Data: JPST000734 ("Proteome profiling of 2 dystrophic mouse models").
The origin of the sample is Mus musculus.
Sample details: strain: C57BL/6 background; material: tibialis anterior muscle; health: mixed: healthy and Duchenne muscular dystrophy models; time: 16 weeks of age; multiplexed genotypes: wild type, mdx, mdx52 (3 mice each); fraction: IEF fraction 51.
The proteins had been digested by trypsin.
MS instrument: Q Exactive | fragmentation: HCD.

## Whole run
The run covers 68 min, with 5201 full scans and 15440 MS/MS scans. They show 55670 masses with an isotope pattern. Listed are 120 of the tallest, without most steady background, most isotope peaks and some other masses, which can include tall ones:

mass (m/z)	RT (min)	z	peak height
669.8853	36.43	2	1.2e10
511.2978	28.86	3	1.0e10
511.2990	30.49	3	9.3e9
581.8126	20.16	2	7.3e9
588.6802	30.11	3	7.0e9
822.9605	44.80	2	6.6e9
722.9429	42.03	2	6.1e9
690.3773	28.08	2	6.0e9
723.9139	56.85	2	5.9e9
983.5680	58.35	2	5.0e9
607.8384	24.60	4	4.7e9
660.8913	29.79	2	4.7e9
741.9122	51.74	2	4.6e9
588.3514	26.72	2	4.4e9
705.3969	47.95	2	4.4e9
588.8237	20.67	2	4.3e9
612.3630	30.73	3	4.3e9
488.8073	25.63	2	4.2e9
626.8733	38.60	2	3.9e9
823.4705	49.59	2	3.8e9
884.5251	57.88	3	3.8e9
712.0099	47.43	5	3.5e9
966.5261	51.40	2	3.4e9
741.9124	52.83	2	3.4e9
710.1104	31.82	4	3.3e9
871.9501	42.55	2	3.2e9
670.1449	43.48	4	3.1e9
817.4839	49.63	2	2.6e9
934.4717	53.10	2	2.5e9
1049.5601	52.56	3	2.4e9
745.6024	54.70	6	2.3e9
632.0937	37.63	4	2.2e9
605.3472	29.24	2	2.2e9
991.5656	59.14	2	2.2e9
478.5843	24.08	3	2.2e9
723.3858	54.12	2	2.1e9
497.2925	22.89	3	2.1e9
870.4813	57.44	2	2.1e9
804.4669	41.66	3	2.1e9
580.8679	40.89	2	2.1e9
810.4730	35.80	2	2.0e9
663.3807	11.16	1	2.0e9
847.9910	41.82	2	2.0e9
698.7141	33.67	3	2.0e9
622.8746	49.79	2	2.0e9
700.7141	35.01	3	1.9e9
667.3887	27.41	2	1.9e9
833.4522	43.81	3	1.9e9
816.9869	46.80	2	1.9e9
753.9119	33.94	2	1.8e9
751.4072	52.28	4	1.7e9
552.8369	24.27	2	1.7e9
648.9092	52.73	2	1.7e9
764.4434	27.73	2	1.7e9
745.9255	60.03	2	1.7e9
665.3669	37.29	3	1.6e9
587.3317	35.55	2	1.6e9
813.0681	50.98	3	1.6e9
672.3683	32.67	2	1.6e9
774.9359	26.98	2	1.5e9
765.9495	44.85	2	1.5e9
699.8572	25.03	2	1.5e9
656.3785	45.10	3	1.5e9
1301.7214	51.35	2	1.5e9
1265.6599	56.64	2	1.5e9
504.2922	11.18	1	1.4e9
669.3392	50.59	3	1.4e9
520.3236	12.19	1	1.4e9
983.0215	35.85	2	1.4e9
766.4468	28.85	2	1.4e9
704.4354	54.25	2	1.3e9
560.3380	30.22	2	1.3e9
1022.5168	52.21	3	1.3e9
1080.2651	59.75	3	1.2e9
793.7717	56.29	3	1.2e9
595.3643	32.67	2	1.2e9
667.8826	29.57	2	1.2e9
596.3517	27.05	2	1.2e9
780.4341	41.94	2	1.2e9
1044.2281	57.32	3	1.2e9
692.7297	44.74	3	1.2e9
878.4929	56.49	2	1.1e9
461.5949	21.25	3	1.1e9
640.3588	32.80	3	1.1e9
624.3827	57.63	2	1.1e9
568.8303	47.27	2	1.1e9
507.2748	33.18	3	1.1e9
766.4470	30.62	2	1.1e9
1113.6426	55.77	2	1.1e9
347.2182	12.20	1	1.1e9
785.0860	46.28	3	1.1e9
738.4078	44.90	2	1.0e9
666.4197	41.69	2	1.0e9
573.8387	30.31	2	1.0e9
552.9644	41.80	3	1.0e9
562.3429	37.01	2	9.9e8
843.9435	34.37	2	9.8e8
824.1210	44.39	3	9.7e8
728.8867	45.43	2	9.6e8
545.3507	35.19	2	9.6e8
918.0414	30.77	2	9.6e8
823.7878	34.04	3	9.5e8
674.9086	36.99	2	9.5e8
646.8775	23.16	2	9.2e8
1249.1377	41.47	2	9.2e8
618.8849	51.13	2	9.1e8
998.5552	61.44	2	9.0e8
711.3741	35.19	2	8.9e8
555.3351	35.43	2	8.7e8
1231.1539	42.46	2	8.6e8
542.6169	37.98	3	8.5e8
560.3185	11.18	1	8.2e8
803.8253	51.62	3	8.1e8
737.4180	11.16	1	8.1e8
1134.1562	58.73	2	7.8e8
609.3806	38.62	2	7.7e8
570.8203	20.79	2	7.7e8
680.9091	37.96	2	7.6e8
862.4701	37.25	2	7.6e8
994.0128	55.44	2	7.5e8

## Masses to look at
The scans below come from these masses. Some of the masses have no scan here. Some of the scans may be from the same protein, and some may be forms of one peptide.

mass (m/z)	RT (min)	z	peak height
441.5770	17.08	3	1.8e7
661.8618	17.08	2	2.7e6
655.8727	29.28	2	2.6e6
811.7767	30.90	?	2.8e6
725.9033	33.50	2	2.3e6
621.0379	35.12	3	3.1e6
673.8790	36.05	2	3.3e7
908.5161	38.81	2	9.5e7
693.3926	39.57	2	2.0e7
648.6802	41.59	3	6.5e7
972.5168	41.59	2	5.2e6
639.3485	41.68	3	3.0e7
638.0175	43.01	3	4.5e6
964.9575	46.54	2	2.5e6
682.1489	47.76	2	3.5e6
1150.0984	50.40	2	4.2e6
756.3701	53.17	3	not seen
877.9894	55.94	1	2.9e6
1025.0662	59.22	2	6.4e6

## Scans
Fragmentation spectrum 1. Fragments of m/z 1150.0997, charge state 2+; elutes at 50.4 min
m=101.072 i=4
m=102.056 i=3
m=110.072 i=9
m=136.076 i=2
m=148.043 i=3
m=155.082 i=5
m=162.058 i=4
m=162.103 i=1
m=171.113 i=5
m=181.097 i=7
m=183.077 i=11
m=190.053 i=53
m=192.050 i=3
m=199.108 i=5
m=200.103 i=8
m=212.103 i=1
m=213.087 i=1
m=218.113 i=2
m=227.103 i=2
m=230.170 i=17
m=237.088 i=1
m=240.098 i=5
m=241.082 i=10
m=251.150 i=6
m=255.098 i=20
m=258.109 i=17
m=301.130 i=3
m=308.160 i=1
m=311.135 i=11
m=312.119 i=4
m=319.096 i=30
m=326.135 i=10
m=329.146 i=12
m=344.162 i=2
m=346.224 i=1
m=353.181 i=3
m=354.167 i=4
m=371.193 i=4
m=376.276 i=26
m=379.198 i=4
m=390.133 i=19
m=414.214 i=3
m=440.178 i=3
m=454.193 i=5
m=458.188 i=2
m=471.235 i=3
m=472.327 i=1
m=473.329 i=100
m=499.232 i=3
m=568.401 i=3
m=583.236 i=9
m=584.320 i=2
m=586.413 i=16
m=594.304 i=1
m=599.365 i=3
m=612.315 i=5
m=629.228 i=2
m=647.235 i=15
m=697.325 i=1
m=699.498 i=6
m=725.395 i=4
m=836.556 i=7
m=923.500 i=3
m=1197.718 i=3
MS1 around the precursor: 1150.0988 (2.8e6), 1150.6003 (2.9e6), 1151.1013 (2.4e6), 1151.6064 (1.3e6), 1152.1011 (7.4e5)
Peak identities:
* 376.276 = y1
* 473.329 = y2
* 586.413 = y3
* 699.498 = y4
* 836.556 = y5
* 1197.718 = y8
* 190.053 = b1
* 319.096 = b2
* 390.133 = b3
* 647.235 = b5
* 568.401 = y3-H2O
* 255.098 = b2-CH4SO
* 326.135 = b3-CH4SO
* 454.193 = b4-CH4SO
* 583.236 = b5-CH4SO
* 629.228 = b5-H2O
* 162.058 = a1
* 171.113 = LG internal
* 181.097 = PT-H2O internal
* 199.108 = PT internal
* 200.103 = AQ internal
* 240.098 = QE-H2O internal
* 251.150 = HL internal
* 258.109 = QE internal
* 301.130 = YH internal
* 311.135 = EAQ-H2O internal
* 329.146 = EAQ internal
* 353.181 = QEL-H2O internal
* 371.193 = QEL internal
* 414.214 = YHL internal
* 458.188 = EAQE internal
* 499.232 = PTYH internal
* 612.315 = PTYHL internal
* 725.395 = PTYHLL internal
* 101.072 = imm. Q
* 102.056 = imm. E
* 110.072 = imm. H
* 136.076 = imm. Y
* 230.170 = whole tag
Candidates, best first:
1. [+42.0106]-M[+15.9949]EAQELGSPTPTYHLLPK[+229.1629] [0.99]
From: Y+L amino acid transporter 2 (Slc7a6, Q8BGK6)

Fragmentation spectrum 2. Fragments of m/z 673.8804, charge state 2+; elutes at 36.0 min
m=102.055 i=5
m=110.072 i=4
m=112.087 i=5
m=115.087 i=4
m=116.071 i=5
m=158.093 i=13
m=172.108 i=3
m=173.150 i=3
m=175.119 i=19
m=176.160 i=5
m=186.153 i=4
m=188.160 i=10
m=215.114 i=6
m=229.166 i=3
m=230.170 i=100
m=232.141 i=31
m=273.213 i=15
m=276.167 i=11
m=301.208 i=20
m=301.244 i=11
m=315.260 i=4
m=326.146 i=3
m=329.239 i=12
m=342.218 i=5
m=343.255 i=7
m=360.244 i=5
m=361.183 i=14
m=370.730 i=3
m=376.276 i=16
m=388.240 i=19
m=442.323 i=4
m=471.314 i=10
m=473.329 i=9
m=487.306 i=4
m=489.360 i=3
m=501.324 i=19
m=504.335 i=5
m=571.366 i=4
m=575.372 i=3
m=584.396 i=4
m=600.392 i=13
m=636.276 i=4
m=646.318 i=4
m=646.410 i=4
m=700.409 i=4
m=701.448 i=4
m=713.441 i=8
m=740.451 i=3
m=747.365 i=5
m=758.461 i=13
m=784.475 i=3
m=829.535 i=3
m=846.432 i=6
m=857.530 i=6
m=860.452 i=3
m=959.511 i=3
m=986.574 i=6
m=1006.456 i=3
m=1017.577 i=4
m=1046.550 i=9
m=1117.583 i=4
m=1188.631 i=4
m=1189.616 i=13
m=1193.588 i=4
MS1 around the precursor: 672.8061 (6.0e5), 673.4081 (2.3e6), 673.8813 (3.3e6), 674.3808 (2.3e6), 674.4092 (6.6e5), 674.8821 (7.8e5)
Peak identities:
* 175.119 = y1
* 232.141 = y2
* 361.183 = y3
* 646.318 = y6
* 747.365 = y7
* 846.432 = y8
* 959.511 = y9
* 1046.550 = y10
* 301.208 = b1
* 388.240 = b2
* 501.324 = b3
* 600.392 = b4
* 758.461 = b6
* 857.530 = b7
* 986.574 = b8
* 158.093 = y1-NH3
* 215.114 = y2-NH3
* 740.451 = b6-H2O
* 273.213 = a1
* 360.244 = a2
* 473.329 = a3
* 829.535 = a7
* 102.055 = imm. E
* 112.087 = imm. R-NH3
* 230.170 = whole tag
Candidates, best first:
1. [+229.1629]-ASIVTGVEEGR [0.99]
From: Sodium/potassium-transporting ATPase subunit alpha-2 (Atp1a2, Q6PIE5) (or a close relative)

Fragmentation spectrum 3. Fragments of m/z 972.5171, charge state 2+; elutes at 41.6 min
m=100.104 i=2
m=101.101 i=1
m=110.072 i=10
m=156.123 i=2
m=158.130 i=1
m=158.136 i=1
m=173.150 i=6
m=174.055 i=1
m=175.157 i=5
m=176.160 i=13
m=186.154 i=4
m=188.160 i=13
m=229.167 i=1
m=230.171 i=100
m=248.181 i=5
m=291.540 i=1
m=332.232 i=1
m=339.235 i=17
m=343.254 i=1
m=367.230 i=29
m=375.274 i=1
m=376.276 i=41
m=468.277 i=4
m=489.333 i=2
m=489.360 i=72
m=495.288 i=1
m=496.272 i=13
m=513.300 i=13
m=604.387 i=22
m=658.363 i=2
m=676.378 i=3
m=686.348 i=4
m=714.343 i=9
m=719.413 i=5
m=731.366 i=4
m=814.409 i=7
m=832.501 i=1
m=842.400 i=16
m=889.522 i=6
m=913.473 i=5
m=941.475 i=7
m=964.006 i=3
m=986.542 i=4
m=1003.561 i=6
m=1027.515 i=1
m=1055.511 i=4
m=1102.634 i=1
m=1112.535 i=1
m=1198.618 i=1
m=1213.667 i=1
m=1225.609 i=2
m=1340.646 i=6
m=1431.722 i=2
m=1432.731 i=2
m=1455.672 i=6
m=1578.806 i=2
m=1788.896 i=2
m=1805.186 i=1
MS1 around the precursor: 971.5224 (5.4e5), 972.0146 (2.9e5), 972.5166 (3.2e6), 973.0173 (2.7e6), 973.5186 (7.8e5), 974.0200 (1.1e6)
Peak identities:
* 376.276 = y1
* 489.360 = y2
* 604.387 = y3
* 719.413 = y4
* 832.501 = y5
* 889.522 = y6
* 1003.561 = y7
* 1102.634 = y8
* 367.230 = b1
* 496.272 = b2
* 714.343 = b3
* 842.400 = b4
* 941.475 = b5
* 1055.511 = b6
* 1112.535 = b7
* 1225.609 = b8
* 1340.646 = b9
* 1455.672 = b10
* 986.542 = y7-NH3
* 1213.667 = y9-NH3
* 1431.722 = y10-NH3
* 339.235 = a1
* 468.277 = a2
* 686.348 = a3
* 814.409 = a4
* 913.473 = a5
* 1027.515 = a6
* 964.006 = prec-NH3^2
* 110.072 = imm. H
* 230.171 = whole tag
* 1432.731 = y10-NH3 iso1
Candidates, best first:
1. [+229.1629]-HEW[+31.9898]QVNGLDDIK[+229.1629] [0.90]
From: Cofilin-2 (Cfl2, P45591)

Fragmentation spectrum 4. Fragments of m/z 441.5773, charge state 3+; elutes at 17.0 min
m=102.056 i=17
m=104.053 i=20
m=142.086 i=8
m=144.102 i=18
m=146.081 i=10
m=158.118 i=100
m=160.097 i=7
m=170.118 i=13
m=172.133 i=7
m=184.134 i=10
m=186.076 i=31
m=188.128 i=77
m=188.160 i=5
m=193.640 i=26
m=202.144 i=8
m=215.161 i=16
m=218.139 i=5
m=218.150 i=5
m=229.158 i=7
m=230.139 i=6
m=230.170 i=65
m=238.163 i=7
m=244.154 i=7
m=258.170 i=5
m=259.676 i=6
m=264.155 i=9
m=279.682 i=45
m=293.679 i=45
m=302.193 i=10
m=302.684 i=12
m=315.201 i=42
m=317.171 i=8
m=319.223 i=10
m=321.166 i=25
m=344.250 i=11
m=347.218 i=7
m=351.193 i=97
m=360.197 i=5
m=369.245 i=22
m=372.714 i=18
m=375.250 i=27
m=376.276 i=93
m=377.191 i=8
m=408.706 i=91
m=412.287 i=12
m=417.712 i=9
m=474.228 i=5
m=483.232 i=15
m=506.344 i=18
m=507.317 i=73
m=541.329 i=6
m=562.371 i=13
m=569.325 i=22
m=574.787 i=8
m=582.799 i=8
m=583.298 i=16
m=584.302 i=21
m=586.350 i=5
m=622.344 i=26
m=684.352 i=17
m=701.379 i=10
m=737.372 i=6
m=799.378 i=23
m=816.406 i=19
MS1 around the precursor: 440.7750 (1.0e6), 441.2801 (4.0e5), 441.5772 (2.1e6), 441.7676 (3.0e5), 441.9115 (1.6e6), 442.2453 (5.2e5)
Peak identities:
* 376.276 = y1
* 507.317 = y2
* 622.344 = y3
* 737.372 = y4
* 193.640 = b1^2
* 229.158 = b2^2
* 586.350 = b3
* 293.679 = b3^2
* 701.379 = b4
* 351.193 = b4^2
* 816.406 = b5
* 408.706 = b5^2
* 474.228 = b6^2
* 569.325 = b3-NH3
* 684.352 = b4-NH3
* 799.378 = b5-NH3
* 102.056 = imm. E
* 104.053 = imm. M
* 230.170 = whole tag
Candidates, best first:
1. [+229.1629]-RAEDDMK[+229.1629] [0.99]
From: Troponin T, fast skeletal muscle (Tnnt3, Q9QZ47)

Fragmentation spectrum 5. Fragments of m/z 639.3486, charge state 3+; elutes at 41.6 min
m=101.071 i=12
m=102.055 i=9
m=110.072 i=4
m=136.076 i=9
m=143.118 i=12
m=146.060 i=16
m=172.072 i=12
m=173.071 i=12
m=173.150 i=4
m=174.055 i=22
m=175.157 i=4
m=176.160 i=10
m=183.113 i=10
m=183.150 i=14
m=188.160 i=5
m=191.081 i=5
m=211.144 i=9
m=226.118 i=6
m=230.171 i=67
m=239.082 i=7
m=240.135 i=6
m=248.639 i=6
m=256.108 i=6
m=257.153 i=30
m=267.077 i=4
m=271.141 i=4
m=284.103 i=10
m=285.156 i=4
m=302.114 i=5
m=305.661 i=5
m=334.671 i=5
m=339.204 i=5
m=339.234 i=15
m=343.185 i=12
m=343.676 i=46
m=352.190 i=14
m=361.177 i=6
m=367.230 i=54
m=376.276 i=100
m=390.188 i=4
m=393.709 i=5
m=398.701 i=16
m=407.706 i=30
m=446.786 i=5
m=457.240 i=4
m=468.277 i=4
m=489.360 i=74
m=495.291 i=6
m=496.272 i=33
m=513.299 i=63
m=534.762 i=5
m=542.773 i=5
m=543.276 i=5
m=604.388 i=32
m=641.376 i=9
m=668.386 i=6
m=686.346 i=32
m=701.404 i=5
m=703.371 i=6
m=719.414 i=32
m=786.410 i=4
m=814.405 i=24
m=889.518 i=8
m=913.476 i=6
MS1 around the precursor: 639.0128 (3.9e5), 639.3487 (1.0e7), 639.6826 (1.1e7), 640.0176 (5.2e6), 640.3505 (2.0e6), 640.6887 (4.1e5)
Compared with scan 3, this peptide measures about 28.00 Da lighter. Recurring here: scan 3's b1, b2, y1, y2, y3, y4 and y6. Shifted by that mass: scan 3's b3 to 686.346, b4 to 814.405, b5 to 913.476.
Peak identities:
* 376.276 = y1
* 489.360 = y2
* 604.388 = y3
* 719.414 = y4
* 889.518 = y6
* 367.230 = b1
* 496.272 = b2
* 248.639 = b2^2
* 686.346 = b3
* 343.676 = b3^2
* 814.405 = b4
* 407.706 = b4^2
* 913.476 = b5
* 457.240 = b5^2
* 542.773 = b7^2
* 701.404 = y4-H2O
* 334.671 = b3-H2O^2
* 398.701 = b4-H2O^2
* 339.234 = a1
* 468.277 = a2
* 786.410 = a4
* 172.072 = NG internal
* 271.141 = VNG internal
* 285.156 = NGL internal
* 101.071 = imm. Q
* 102.055 = imm. E
* 110.072 = imm. H
* 230.171 = whole tag
* 543.276 = b7^2 iso1
Candidates, best first:
1. [+229.1629]-HEW[+3.9949]QVNGLDDIK[+229.1629] [0.90]
From: Cofilin-2 (Cfl2, P45591)

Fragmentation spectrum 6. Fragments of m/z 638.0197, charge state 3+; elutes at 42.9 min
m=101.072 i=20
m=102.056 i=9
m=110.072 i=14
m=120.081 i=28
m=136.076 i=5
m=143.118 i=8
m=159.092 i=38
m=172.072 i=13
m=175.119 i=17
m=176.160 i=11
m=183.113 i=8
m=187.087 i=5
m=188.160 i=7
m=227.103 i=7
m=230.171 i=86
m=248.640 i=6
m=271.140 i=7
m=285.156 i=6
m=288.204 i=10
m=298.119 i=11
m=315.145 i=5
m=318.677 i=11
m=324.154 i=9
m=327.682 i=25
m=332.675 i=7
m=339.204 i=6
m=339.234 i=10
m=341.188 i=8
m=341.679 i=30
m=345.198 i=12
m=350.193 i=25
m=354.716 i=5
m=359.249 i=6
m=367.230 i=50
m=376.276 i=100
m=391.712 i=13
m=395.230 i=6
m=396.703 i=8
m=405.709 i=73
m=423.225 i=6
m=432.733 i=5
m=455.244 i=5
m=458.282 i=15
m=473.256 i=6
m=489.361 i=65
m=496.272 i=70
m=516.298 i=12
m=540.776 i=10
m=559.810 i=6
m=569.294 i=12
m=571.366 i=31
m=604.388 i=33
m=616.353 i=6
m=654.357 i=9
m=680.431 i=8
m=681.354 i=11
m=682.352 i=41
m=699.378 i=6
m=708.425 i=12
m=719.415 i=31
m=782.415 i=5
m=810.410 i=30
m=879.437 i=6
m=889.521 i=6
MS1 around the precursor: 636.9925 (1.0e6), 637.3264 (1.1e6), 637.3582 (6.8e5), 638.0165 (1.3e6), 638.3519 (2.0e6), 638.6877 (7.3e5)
Relative to scan 5, this peptide measures about 3.99 Da lighter. Shared peaks include scan 5's b1, b2, b2^2, y1, y2, y3, y4 and y6. Shifted by that mass, divided by the ion's charge: scan 5's b3 to 682.352, b3^2 to 341.679, b4 to 810.410, b4^2 to 405.709, b5^2 to 455.244.
Peak identities:
* 376.276 = y1
* 489.361 = y2
* 604.388 = y3
* 719.415 = y4
* 889.521 = y6
* 367.230 = b1
* 496.272 = b2
* 248.640 = b2^2
* 682.352 = b3
* 341.679 = b3^2
* 810.410 = b4
* 405.709 = b4^2
* 455.244 = b5^2
* 540.776 = b7^2
* 359.249 = y1-NH3
* 332.675 = b3-H2O^2
* 396.703 = b4-H2O^2
* 339.234 = a1
* 654.357 = a3
* 782.415 = a4
* 172.072 = NG internal
* 271.140 = VNG internal
* 285.156 = NGL internal
* 315.145 = WQ internal
* 101.072 = imm. Q
* 102.056 = imm. E
* 110.072 = imm. H
* 159.092 = imm. W
* 230.171 = whole tag
Candidates, best first:
1. [+229.1629]-HEWQVNGLDDIK[+229.1629] [0.99]
From: Cofilin-2 (Cfl2, P45591)

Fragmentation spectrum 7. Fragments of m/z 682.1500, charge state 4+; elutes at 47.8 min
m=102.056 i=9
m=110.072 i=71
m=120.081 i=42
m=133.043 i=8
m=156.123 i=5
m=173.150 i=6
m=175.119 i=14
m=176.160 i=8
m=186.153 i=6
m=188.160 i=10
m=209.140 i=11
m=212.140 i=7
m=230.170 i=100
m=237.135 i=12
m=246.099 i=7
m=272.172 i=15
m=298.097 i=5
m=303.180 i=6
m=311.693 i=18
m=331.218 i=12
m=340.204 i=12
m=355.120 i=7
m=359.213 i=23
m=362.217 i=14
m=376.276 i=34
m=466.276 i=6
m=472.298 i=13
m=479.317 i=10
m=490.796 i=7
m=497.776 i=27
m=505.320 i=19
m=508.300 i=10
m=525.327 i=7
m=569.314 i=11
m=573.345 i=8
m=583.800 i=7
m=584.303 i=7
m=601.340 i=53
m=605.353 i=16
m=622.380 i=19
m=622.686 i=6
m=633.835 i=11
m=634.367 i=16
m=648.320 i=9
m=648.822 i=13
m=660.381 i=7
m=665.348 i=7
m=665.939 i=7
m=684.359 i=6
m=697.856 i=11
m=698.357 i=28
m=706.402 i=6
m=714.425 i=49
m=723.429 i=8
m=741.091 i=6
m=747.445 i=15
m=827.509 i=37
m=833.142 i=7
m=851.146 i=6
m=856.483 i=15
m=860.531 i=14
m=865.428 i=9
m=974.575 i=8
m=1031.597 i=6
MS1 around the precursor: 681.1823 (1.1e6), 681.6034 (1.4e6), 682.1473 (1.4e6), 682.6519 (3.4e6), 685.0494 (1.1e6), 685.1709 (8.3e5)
Peak identities:
* 376.276 = y1
* 505.320 = y2
* 634.367 = y3
* 747.445 = y4
* 860.531 = y5
* 665.939 = y7^2
* 359.213 = b1
* 569.314 = b5^2
* 633.835 = b6^2
* 698.357 = b7^2
* 622.686 = b9^3
* 660.381 = b10^3
* 741.091 = b12^3
* 331.218 = a1
* 102.056 = imm. E
* 230.170 = whole tag
Candidates, best first:
1. [+229.1629]-EDK[+229.1629]YE[+14.0157]EEIK[+229.1629]LLEEK[+229.1629] [0.70]
2. [+229.1629]-EDK[+229.1629]YEE[+14.0157]EIK[+229.1629]LLEEK[+229.1629] [0.10]
3. [+229.1629]-ED[+14.0157]K[+229.1629]YEEEIK[+229.1629]LLEEK[+229.1629] [0.10]
From: Tropomyosin beta chain (Tpm2, P58774)

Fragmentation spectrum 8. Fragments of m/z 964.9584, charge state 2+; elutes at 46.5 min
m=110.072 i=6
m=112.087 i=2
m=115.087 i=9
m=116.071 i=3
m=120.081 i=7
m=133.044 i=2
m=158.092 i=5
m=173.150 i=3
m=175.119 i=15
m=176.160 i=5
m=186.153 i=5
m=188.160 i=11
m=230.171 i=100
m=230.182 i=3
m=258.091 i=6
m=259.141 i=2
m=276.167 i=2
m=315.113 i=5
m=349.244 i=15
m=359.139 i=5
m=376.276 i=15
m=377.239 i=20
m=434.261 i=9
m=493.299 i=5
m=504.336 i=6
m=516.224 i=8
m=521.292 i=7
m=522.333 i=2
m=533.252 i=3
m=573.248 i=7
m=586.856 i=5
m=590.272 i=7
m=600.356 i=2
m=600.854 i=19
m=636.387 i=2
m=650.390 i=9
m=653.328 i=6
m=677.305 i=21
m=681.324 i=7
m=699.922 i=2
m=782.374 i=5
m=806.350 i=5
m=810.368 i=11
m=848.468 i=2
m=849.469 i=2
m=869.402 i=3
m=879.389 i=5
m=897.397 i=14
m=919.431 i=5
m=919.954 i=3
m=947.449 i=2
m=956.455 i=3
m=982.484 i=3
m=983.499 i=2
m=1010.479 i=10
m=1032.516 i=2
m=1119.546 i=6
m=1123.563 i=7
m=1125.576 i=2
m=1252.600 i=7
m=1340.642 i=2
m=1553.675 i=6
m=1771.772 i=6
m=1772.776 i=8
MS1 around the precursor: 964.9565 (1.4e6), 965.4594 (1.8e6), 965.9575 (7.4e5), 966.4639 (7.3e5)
Peak identities:
* 175.119 = y1
* 276.167 = y2
* 533.252 = y4
* 590.272 = y5
* 677.305 = y6
* 806.350 = y7
* 919.431 = y8
* 1032.516 = y9
* 1119.546 = y10
* 377.239 = b1
* 434.261 = b2
* 521.292 = b3
* 681.324 = b4
* 810.368 = b5
* 897.397 = b6
* 1010.479 = b7
* 1123.563 = b8
* 1252.600 = b9
* 158.092 = y1-NH3
* 259.141 = y2-NH3
* 516.224 = y4-NH3
* 573.248 = y5-NH3
* 879.389 = b6-H2O
* 349.244 = a1
* 493.299 = a3
* 653.328 = a4
* 782.374 = a5
* 869.402 = a6
* 982.484 = a7
* 258.091 = PC[+57.0215] internal
* 315.113 = GPC[+57.0215] internal
* 359.139 = PC[+57.0215]T internal
* 112.087 = imm. R-NH3
* 120.081 = imm. F
* 133.044 = imm. C(cam)
* 230.171 = whole tag
Candidates, best first:
1. [+229.1629]-FGSC[+57.0215]ESLLESGPC[+57.0215]TR [0.99]
From: Myosin XVIIIb (Myo18b, E9PV66)

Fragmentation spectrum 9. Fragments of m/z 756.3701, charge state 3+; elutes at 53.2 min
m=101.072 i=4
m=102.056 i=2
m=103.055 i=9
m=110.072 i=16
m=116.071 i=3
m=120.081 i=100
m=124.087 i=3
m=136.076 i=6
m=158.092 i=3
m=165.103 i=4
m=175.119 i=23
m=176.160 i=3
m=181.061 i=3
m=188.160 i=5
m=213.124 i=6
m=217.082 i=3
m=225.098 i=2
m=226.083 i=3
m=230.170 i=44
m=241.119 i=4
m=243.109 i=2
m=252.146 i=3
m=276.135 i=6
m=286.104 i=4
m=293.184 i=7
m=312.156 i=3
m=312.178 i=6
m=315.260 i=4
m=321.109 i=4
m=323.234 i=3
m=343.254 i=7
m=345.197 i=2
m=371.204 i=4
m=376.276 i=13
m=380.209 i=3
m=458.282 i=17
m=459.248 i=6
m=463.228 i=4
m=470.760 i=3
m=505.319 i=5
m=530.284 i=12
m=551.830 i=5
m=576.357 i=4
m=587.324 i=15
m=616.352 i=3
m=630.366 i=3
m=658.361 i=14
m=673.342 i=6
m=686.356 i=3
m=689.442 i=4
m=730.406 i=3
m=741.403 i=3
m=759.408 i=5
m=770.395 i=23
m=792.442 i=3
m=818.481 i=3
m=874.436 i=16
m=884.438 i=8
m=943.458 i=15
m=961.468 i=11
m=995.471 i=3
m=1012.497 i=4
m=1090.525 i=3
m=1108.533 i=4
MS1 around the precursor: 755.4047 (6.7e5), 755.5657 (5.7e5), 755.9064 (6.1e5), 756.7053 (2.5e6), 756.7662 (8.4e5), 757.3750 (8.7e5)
Peak identities:
* 175.119 = y1
* 312.178 = y2
* 459.248 = y3
* 530.284 = y4
* 673.342 = y5
* 770.395 = y6
* 884.438 = y7
* 1012.497 = y8
* 343.254 = b1
* 458.282 = b2
* 587.324 = b3
* 658.361 = b4
* 759.408 = b5
* 874.436 = b6
* 961.468 = b7
* 1108.533 = b8
* 158.092 = y1-NH3
* 995.471 = y8-NH3
* 741.403 = b5-H2O
* 943.458 = b7-H2O
* 1090.525 = b8-H2O
* 315.260 = a1
* 630.366 = a4
* 213.124 = PE[+14.0157]-CO internal
* 217.082 = TD internal
* 241.119 = PE[+14.0157] internal
* 243.109 = QN internal
* 276.135 = FQ internal
* 312.156 = PE[+14.0157]A internal
* 101.072 = imm. Q
* 102.056 = imm. E
* 110.072 = imm. H
* 120.081 = imm. F
* 230.170 = whole tag
Candidates, best first:
1. [+229.1629]-LDEATDSFFQNPE[+14.0157]AFHR [0.90]
From: DCN1-like protein 2 (Dcun1d2, Q8BZJ7)

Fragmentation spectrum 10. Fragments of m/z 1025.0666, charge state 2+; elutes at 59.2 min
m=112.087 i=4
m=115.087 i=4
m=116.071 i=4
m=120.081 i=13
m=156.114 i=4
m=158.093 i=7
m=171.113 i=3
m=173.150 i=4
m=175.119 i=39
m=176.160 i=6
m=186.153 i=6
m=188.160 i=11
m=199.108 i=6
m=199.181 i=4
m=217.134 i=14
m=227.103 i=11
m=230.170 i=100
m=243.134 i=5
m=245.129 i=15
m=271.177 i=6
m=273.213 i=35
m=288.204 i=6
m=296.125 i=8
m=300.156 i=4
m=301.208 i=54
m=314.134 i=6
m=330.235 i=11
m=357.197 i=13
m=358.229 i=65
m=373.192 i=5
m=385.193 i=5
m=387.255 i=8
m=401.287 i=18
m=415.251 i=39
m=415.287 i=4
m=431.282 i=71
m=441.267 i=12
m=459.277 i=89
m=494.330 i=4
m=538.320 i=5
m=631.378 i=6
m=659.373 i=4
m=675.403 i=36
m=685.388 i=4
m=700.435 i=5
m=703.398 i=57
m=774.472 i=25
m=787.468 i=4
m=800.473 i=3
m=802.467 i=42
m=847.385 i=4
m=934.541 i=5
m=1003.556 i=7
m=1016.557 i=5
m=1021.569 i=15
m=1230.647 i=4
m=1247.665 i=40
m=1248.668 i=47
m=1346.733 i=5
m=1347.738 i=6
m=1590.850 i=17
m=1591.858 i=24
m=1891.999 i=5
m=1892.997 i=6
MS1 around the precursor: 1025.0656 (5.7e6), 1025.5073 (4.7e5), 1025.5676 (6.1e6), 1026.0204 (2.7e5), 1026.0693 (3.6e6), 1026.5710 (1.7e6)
Peak identities:
* 175.119 = y1
* 288.204 = y2
* 401.287 = y3
* 700.435 = y6
* 787.468 = y7
* 934.541 = y8
* 1021.569 = y9
* 1247.665 = y11
* 1346.733 = y12
* 1590.850 = y14
* 301.208 = b1
* 358.229 = b2
* 459.277 = b3
* 703.398 = b5
* 802.467 = b6
* 158.093 = y1-NH3
* 271.177 = y2-NH3
* 1003.556 = y9-H2O
* 1230.647 = y11-NH3
* 441.267 = b3-H2O
* 538.320 = b4-H2O
* 685.388 = b5-H2O
* 273.213 = a1
* 330.235 = a2
* 431.282 = a3
* 675.403 = a5
* 774.472 = a6
* 1016.557 = prec-NH3^2
* 171.113 = GL internal
* 199.108 = TP internal
* 217.134 = PF-CO internal
* 227.103 = PE internal
* 243.134 = LE internal
* 245.129 = PF internal
* 296.125 = PES-H2O internal
* 300.156 = GLE internal
* 314.134 = PES internal
* 112.087 = imm. R-NH3
* 120.081 = imm. F
* 230.170 = whole tag
* 1248.668 = y11 iso1
* 1347.738 = y12 iso1
* 1591.858 = y14 iso1
Candidates, best first:
1. [+229.1629]-AGTPFVPESFSGLELLR [0.99]
From: Myozenin-3 (Myoz3, Q8R4E4)

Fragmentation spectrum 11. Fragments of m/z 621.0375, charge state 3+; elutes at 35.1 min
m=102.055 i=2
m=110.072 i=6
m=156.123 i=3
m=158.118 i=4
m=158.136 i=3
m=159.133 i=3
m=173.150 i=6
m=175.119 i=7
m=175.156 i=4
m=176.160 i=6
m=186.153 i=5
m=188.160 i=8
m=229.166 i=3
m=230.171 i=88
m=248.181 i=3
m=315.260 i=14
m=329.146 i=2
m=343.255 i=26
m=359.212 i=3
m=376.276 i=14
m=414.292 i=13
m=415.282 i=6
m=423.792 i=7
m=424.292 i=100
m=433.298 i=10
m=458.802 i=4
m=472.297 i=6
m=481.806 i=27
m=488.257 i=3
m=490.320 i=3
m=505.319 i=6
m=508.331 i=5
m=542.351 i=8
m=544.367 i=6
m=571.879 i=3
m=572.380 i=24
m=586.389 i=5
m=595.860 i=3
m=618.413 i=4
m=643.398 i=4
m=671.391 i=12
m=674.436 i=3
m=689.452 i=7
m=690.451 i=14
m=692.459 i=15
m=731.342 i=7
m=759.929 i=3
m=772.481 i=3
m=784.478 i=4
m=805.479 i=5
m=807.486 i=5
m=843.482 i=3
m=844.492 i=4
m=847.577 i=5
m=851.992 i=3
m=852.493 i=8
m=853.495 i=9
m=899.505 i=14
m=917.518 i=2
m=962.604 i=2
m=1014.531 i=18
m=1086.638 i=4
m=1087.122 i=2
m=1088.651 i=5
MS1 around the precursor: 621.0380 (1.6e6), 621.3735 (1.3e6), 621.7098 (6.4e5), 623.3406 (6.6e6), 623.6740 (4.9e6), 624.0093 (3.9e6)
Peak identities:
* 376.276 = y1
* 433.298 = y2
* 847.577 = y4
* 424.292 = y4^2
* 962.604 = y5
* 481.806 = y5^2
* 595.860 = y7^2
* 759.929 = y10^2
* 343.255 = b1
* 414.292 = b2
* 542.351 = b3
* 671.391 = b4
* 784.478 = b5
* 899.505 = b6
* 1014.531 = b7
* 315.260 = a1
* 643.398 = a4
* 329.146 = AQE internal
* 102.055 = imm. E
* 230.171 = whole tag
Candidates, best first:
1. [+229.1629]-LAQELDDGK[+229.1629]GK[+229.1629] [0.99]
From: Phosphoacetylglucosamine mutase (Pgm3, Q9CYR6)

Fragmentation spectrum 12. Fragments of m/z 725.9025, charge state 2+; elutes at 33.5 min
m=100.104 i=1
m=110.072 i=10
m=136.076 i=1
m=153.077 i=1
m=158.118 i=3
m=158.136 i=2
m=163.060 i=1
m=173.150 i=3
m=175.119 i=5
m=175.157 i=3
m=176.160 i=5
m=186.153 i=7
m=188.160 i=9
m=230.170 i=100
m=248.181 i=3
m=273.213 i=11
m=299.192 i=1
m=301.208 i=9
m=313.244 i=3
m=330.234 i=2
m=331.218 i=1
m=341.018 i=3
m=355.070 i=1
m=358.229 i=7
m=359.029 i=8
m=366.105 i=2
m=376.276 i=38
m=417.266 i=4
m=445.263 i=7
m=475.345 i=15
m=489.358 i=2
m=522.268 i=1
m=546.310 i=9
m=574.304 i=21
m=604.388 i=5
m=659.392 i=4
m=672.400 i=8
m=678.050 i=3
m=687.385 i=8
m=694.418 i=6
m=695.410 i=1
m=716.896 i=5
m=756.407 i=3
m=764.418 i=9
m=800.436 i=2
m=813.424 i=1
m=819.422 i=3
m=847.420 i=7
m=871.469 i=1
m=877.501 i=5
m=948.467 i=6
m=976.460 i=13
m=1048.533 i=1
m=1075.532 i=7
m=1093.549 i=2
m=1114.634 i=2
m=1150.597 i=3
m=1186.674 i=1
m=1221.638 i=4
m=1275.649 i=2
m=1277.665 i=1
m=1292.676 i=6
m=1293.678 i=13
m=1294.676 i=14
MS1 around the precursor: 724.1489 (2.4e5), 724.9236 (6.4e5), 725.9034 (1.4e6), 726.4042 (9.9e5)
Peak identities:
* 376.276 = y1
* 475.345 = y2
* 604.388 = y3
* 764.418 = y4
* 877.501 = y5
* 1150.597 = y8
* 301.208 = b1
* 358.229 = b2
* 445.263 = b3
* 574.304 = b4
* 687.385 = b5
* 847.420 = b6
* 976.460 = b7
* 1075.532 = b8
* 273.213 = a1
* 330.234 = a2
* 417.266 = a3
* 546.310 = a4
* 659.392 = a5
* 819.422 = a6
* 948.467 = a7
* 716.896 = prec-H2O^2
* 230.170 = whole tag
Candidates, best first:
1. [+229.1629]-AGSELC[+57.0215]EVK[+229.1629] [0.99]
From: Exostosin-like 3 (Extl3, Q9WVL6)

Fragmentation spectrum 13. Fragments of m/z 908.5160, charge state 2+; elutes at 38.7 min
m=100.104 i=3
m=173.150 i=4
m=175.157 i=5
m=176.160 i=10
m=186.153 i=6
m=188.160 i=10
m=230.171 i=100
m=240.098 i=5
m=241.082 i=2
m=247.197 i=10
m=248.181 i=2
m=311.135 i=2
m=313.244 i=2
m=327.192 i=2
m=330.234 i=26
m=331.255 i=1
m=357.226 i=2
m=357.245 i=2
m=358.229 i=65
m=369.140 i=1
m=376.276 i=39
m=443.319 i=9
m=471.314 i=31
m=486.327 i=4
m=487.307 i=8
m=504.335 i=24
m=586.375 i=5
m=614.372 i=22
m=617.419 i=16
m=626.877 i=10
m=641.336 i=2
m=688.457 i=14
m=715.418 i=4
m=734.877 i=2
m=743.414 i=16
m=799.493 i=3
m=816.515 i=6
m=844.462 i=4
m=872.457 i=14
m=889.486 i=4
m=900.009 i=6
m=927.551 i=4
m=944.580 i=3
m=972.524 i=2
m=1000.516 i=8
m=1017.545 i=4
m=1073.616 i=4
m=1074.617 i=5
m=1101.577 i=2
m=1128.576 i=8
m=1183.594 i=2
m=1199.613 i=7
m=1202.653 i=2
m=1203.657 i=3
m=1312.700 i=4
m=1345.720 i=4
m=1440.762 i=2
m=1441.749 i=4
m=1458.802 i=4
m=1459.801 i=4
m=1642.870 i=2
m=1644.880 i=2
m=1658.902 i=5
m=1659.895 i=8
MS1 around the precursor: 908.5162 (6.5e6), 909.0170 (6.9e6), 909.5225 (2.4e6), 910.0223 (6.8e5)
Peak identities:
* 376.276 = y1
* 504.335 = y2
* 617.419 = y3
* 688.457 = y4
* 816.515 = y5
* 944.580 = y6
* 1073.616 = y7
* 1202.653 = y8
* 1345.720 = y9
* 1458.802 = y10
* 358.229 = b1
* 471.314 = b2
* 614.372 = b3
* 743.414 = b4
* 872.457 = b5
* 1000.516 = b6
* 1128.576 = b7
* 1199.613 = b8
* 1312.700 = b9
* 1440.762 = b10
* 486.327 = y2-H2O
* 487.307 = y2-NH3
* 799.493 = y5-NH3
* 927.551 = y6-NH3
* 330.234 = a1
* 443.319 = a2
* 586.375 = a3
* 715.418 = a4
* 844.462 = a5
* 972.524 = a6
* 900.009 = prec-NH3^2
* 230.171 = whole tag
* 1074.617 = y7 iso1
* 1203.657 = y8 iso1
* 1459.801 = y10 iso1
Candidates, best first:
1. [+229.1629]-QLE[+14.0157]EEQQALQK[+229.1629] [0.90]
From: Tropomyosin beta chain (Tpm2, P58774)

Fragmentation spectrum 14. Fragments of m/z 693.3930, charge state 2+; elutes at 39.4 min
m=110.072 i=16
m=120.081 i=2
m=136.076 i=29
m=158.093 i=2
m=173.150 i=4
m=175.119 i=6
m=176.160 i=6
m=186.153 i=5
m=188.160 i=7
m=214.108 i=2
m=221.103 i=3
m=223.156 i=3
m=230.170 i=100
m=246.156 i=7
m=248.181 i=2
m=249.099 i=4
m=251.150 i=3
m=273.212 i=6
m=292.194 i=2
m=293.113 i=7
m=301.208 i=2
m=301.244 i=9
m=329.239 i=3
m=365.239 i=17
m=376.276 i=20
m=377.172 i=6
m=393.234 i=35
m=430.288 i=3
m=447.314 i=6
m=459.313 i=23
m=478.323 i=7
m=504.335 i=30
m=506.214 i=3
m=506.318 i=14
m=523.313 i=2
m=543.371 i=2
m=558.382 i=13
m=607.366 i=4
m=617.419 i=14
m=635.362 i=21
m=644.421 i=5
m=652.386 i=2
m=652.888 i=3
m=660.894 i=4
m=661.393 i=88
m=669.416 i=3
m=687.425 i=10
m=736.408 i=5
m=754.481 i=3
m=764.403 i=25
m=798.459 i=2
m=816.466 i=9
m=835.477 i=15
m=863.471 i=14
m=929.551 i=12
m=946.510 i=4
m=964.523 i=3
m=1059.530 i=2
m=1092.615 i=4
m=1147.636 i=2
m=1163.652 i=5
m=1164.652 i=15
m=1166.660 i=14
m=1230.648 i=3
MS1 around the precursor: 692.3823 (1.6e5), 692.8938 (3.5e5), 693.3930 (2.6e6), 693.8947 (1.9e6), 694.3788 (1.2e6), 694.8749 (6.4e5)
Peak identities:
* 376.276 = y1
* 523.313 = y2
* 393.234 = b1
* 506.318 = b2
* 635.362 = b3
* 764.403 = b4
* 863.471 = b5
* 459.313 = y2-CH4SO
* 558.382 = y3-CH4SO
* 687.425 = y4-CH4SO
* 816.466 = y5-CH4SO
* 929.551 = y6-CH4SO
* 946.510 = b6-CH4SO
* 365.239 = a1
* 478.323 = a2
* 607.366 = a3
* 736.408 = a4
* 835.477 = a5
* 661.393 = prec-CH4SO^2
* 136.076 = imm. Y
* 230.170 = whole tag
Candidates, best first:
1. [+229.1629]-YLEEVM[+15.9949]K[+229.1629] [0.98]
From: Phosphoacetylglucosamine mutase (Pgm3, Q9CYR6)

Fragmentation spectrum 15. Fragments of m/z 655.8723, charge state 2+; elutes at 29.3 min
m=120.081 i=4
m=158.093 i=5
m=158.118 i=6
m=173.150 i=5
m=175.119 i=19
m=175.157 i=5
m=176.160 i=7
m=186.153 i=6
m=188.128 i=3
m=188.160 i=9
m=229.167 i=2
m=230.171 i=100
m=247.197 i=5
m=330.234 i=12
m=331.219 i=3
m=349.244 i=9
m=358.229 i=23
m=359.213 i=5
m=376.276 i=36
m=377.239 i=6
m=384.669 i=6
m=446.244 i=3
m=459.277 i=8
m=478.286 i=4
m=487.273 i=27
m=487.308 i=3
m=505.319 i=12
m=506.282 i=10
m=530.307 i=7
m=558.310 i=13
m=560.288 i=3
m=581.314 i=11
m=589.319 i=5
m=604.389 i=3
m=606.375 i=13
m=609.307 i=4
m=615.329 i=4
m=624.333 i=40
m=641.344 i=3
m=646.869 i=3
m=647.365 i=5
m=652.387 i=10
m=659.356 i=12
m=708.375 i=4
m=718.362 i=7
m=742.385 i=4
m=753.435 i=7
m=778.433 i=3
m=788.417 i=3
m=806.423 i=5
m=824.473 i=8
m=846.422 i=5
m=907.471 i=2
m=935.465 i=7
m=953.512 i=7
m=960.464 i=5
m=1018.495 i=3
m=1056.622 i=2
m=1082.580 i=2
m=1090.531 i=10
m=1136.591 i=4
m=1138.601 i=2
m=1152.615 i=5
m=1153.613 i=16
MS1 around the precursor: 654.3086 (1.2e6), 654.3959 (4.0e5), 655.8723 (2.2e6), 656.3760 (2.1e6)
Peak identities:
* 376.276 = y1
* 505.319 = y2
* 652.387 = y3
* 753.435 = y4
* 824.473 = y5
* 953.512 = y6
* 358.229 = b1
* 487.273 = b2
* 558.310 = b3
* 659.356 = b4
* 806.423 = b5
* 935.465 = b6
* 487.308 = y2-H2O
* 641.344 = b4-H2O
* 788.417 = b5-H2O
* 330.234 = a1
* 459.277 = a2
* 778.433 = a5
* 907.471 = a6
* 646.869 = prec-H2O^2
* 647.365 = prec-NH3^2
* 120.081 = imm. F
* 230.171 = whole tag
Candidates, best first:
1. [+229.1629]-QEATFEK[+229.1629] [0.99]
From: Tapasin-related protein (Tapbpl, Q8VD31)

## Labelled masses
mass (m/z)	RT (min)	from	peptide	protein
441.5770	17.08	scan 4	[+229.1629]-RAEDDMK[+229.1629]	Tnnt3
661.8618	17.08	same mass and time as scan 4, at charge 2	[+229.1629]-RAEDDMK[+229.1629]	Tnnt3
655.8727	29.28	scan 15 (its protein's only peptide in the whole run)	[+229.1629]-QEATFEK[+229.1629]	Tapbpl (rests on one peptide)
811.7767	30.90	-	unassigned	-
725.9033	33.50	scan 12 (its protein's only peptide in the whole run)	[+229.1629]-AGSELC[+57.0215]EVK[+229.1629]	Extl3 (rests on one peptide)
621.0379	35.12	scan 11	[+229.1629]-LAQELDDGK[+229.1629]GK[+229.1629]	Pgm3
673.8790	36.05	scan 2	[+229.1629]-ASIVTGVEEGR	Atp1a2 (or a close relative)
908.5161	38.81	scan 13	[+229.1629]-QLE[+14.0157]EEQQALQK[+229.1629]	Tpm2
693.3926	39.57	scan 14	[+229.1629]-YLEEVM[+15.9949]K[+229.1629]	Pgm3
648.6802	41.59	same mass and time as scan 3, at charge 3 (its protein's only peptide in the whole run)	[+229.1629]-HEW[+31.9898]QVNGLDDIK[+229.1629]	Cfl2 (rests on one peptide)
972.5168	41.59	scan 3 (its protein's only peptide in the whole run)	[+229.1629]-HEW[+31.9898]QVNGLDDIK[+229.1629]	Cfl2 (rests on one peptide)
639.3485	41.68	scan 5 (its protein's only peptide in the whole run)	[+229.1629]-HEW[+3.9949]QVNGLDDIK[+229.1629]	Cfl2 (rests on one peptide)
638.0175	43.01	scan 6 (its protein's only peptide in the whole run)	[+229.1629]-HEWQVNGLDDIK[+229.1629]	Cfl2 (rests on one peptide)
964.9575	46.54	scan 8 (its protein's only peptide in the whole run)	[+229.1629]-FGSC[+57.0215]ESLLESGPC[+57.0215]TR	Myo18b (rests on one peptide)
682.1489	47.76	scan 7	[+229.1629]-EDK[+229.1629]YE[+14.0157]EEIK[+229.1629]LLEEK[+229.1629] (site uncertain)	Tpm2
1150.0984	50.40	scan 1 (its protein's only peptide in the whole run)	[+42.0106]-M[+15.9949]EAQELGSPTPTYHLLPK[+229.1629]	Slc7a6 (rests on one peptide)
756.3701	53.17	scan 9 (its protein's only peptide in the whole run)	[+229.1629]-LDEATDSFFQNPE[+14.0157]AFHR	Dcun1d2 (rests on one peptide)
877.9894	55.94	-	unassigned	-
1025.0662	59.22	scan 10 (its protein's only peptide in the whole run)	[+229.1629]-AGTPFVPESFSGLELLR	Myoz3 (rests on one peptide)

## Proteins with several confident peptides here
- Scans 7 and 13: 2 peptides of Tropomyosin beta chain (Tpm2, P58774). These scans cover residues 38-48 and 218-231 of its 284 residues.
- Scans 11 and 14: 2 peptides of Phosphoacetylglucosamine mutase (Pgm3, Q9CYR6). These scans cover residues 337-343 and 390-400 of its 542 residues.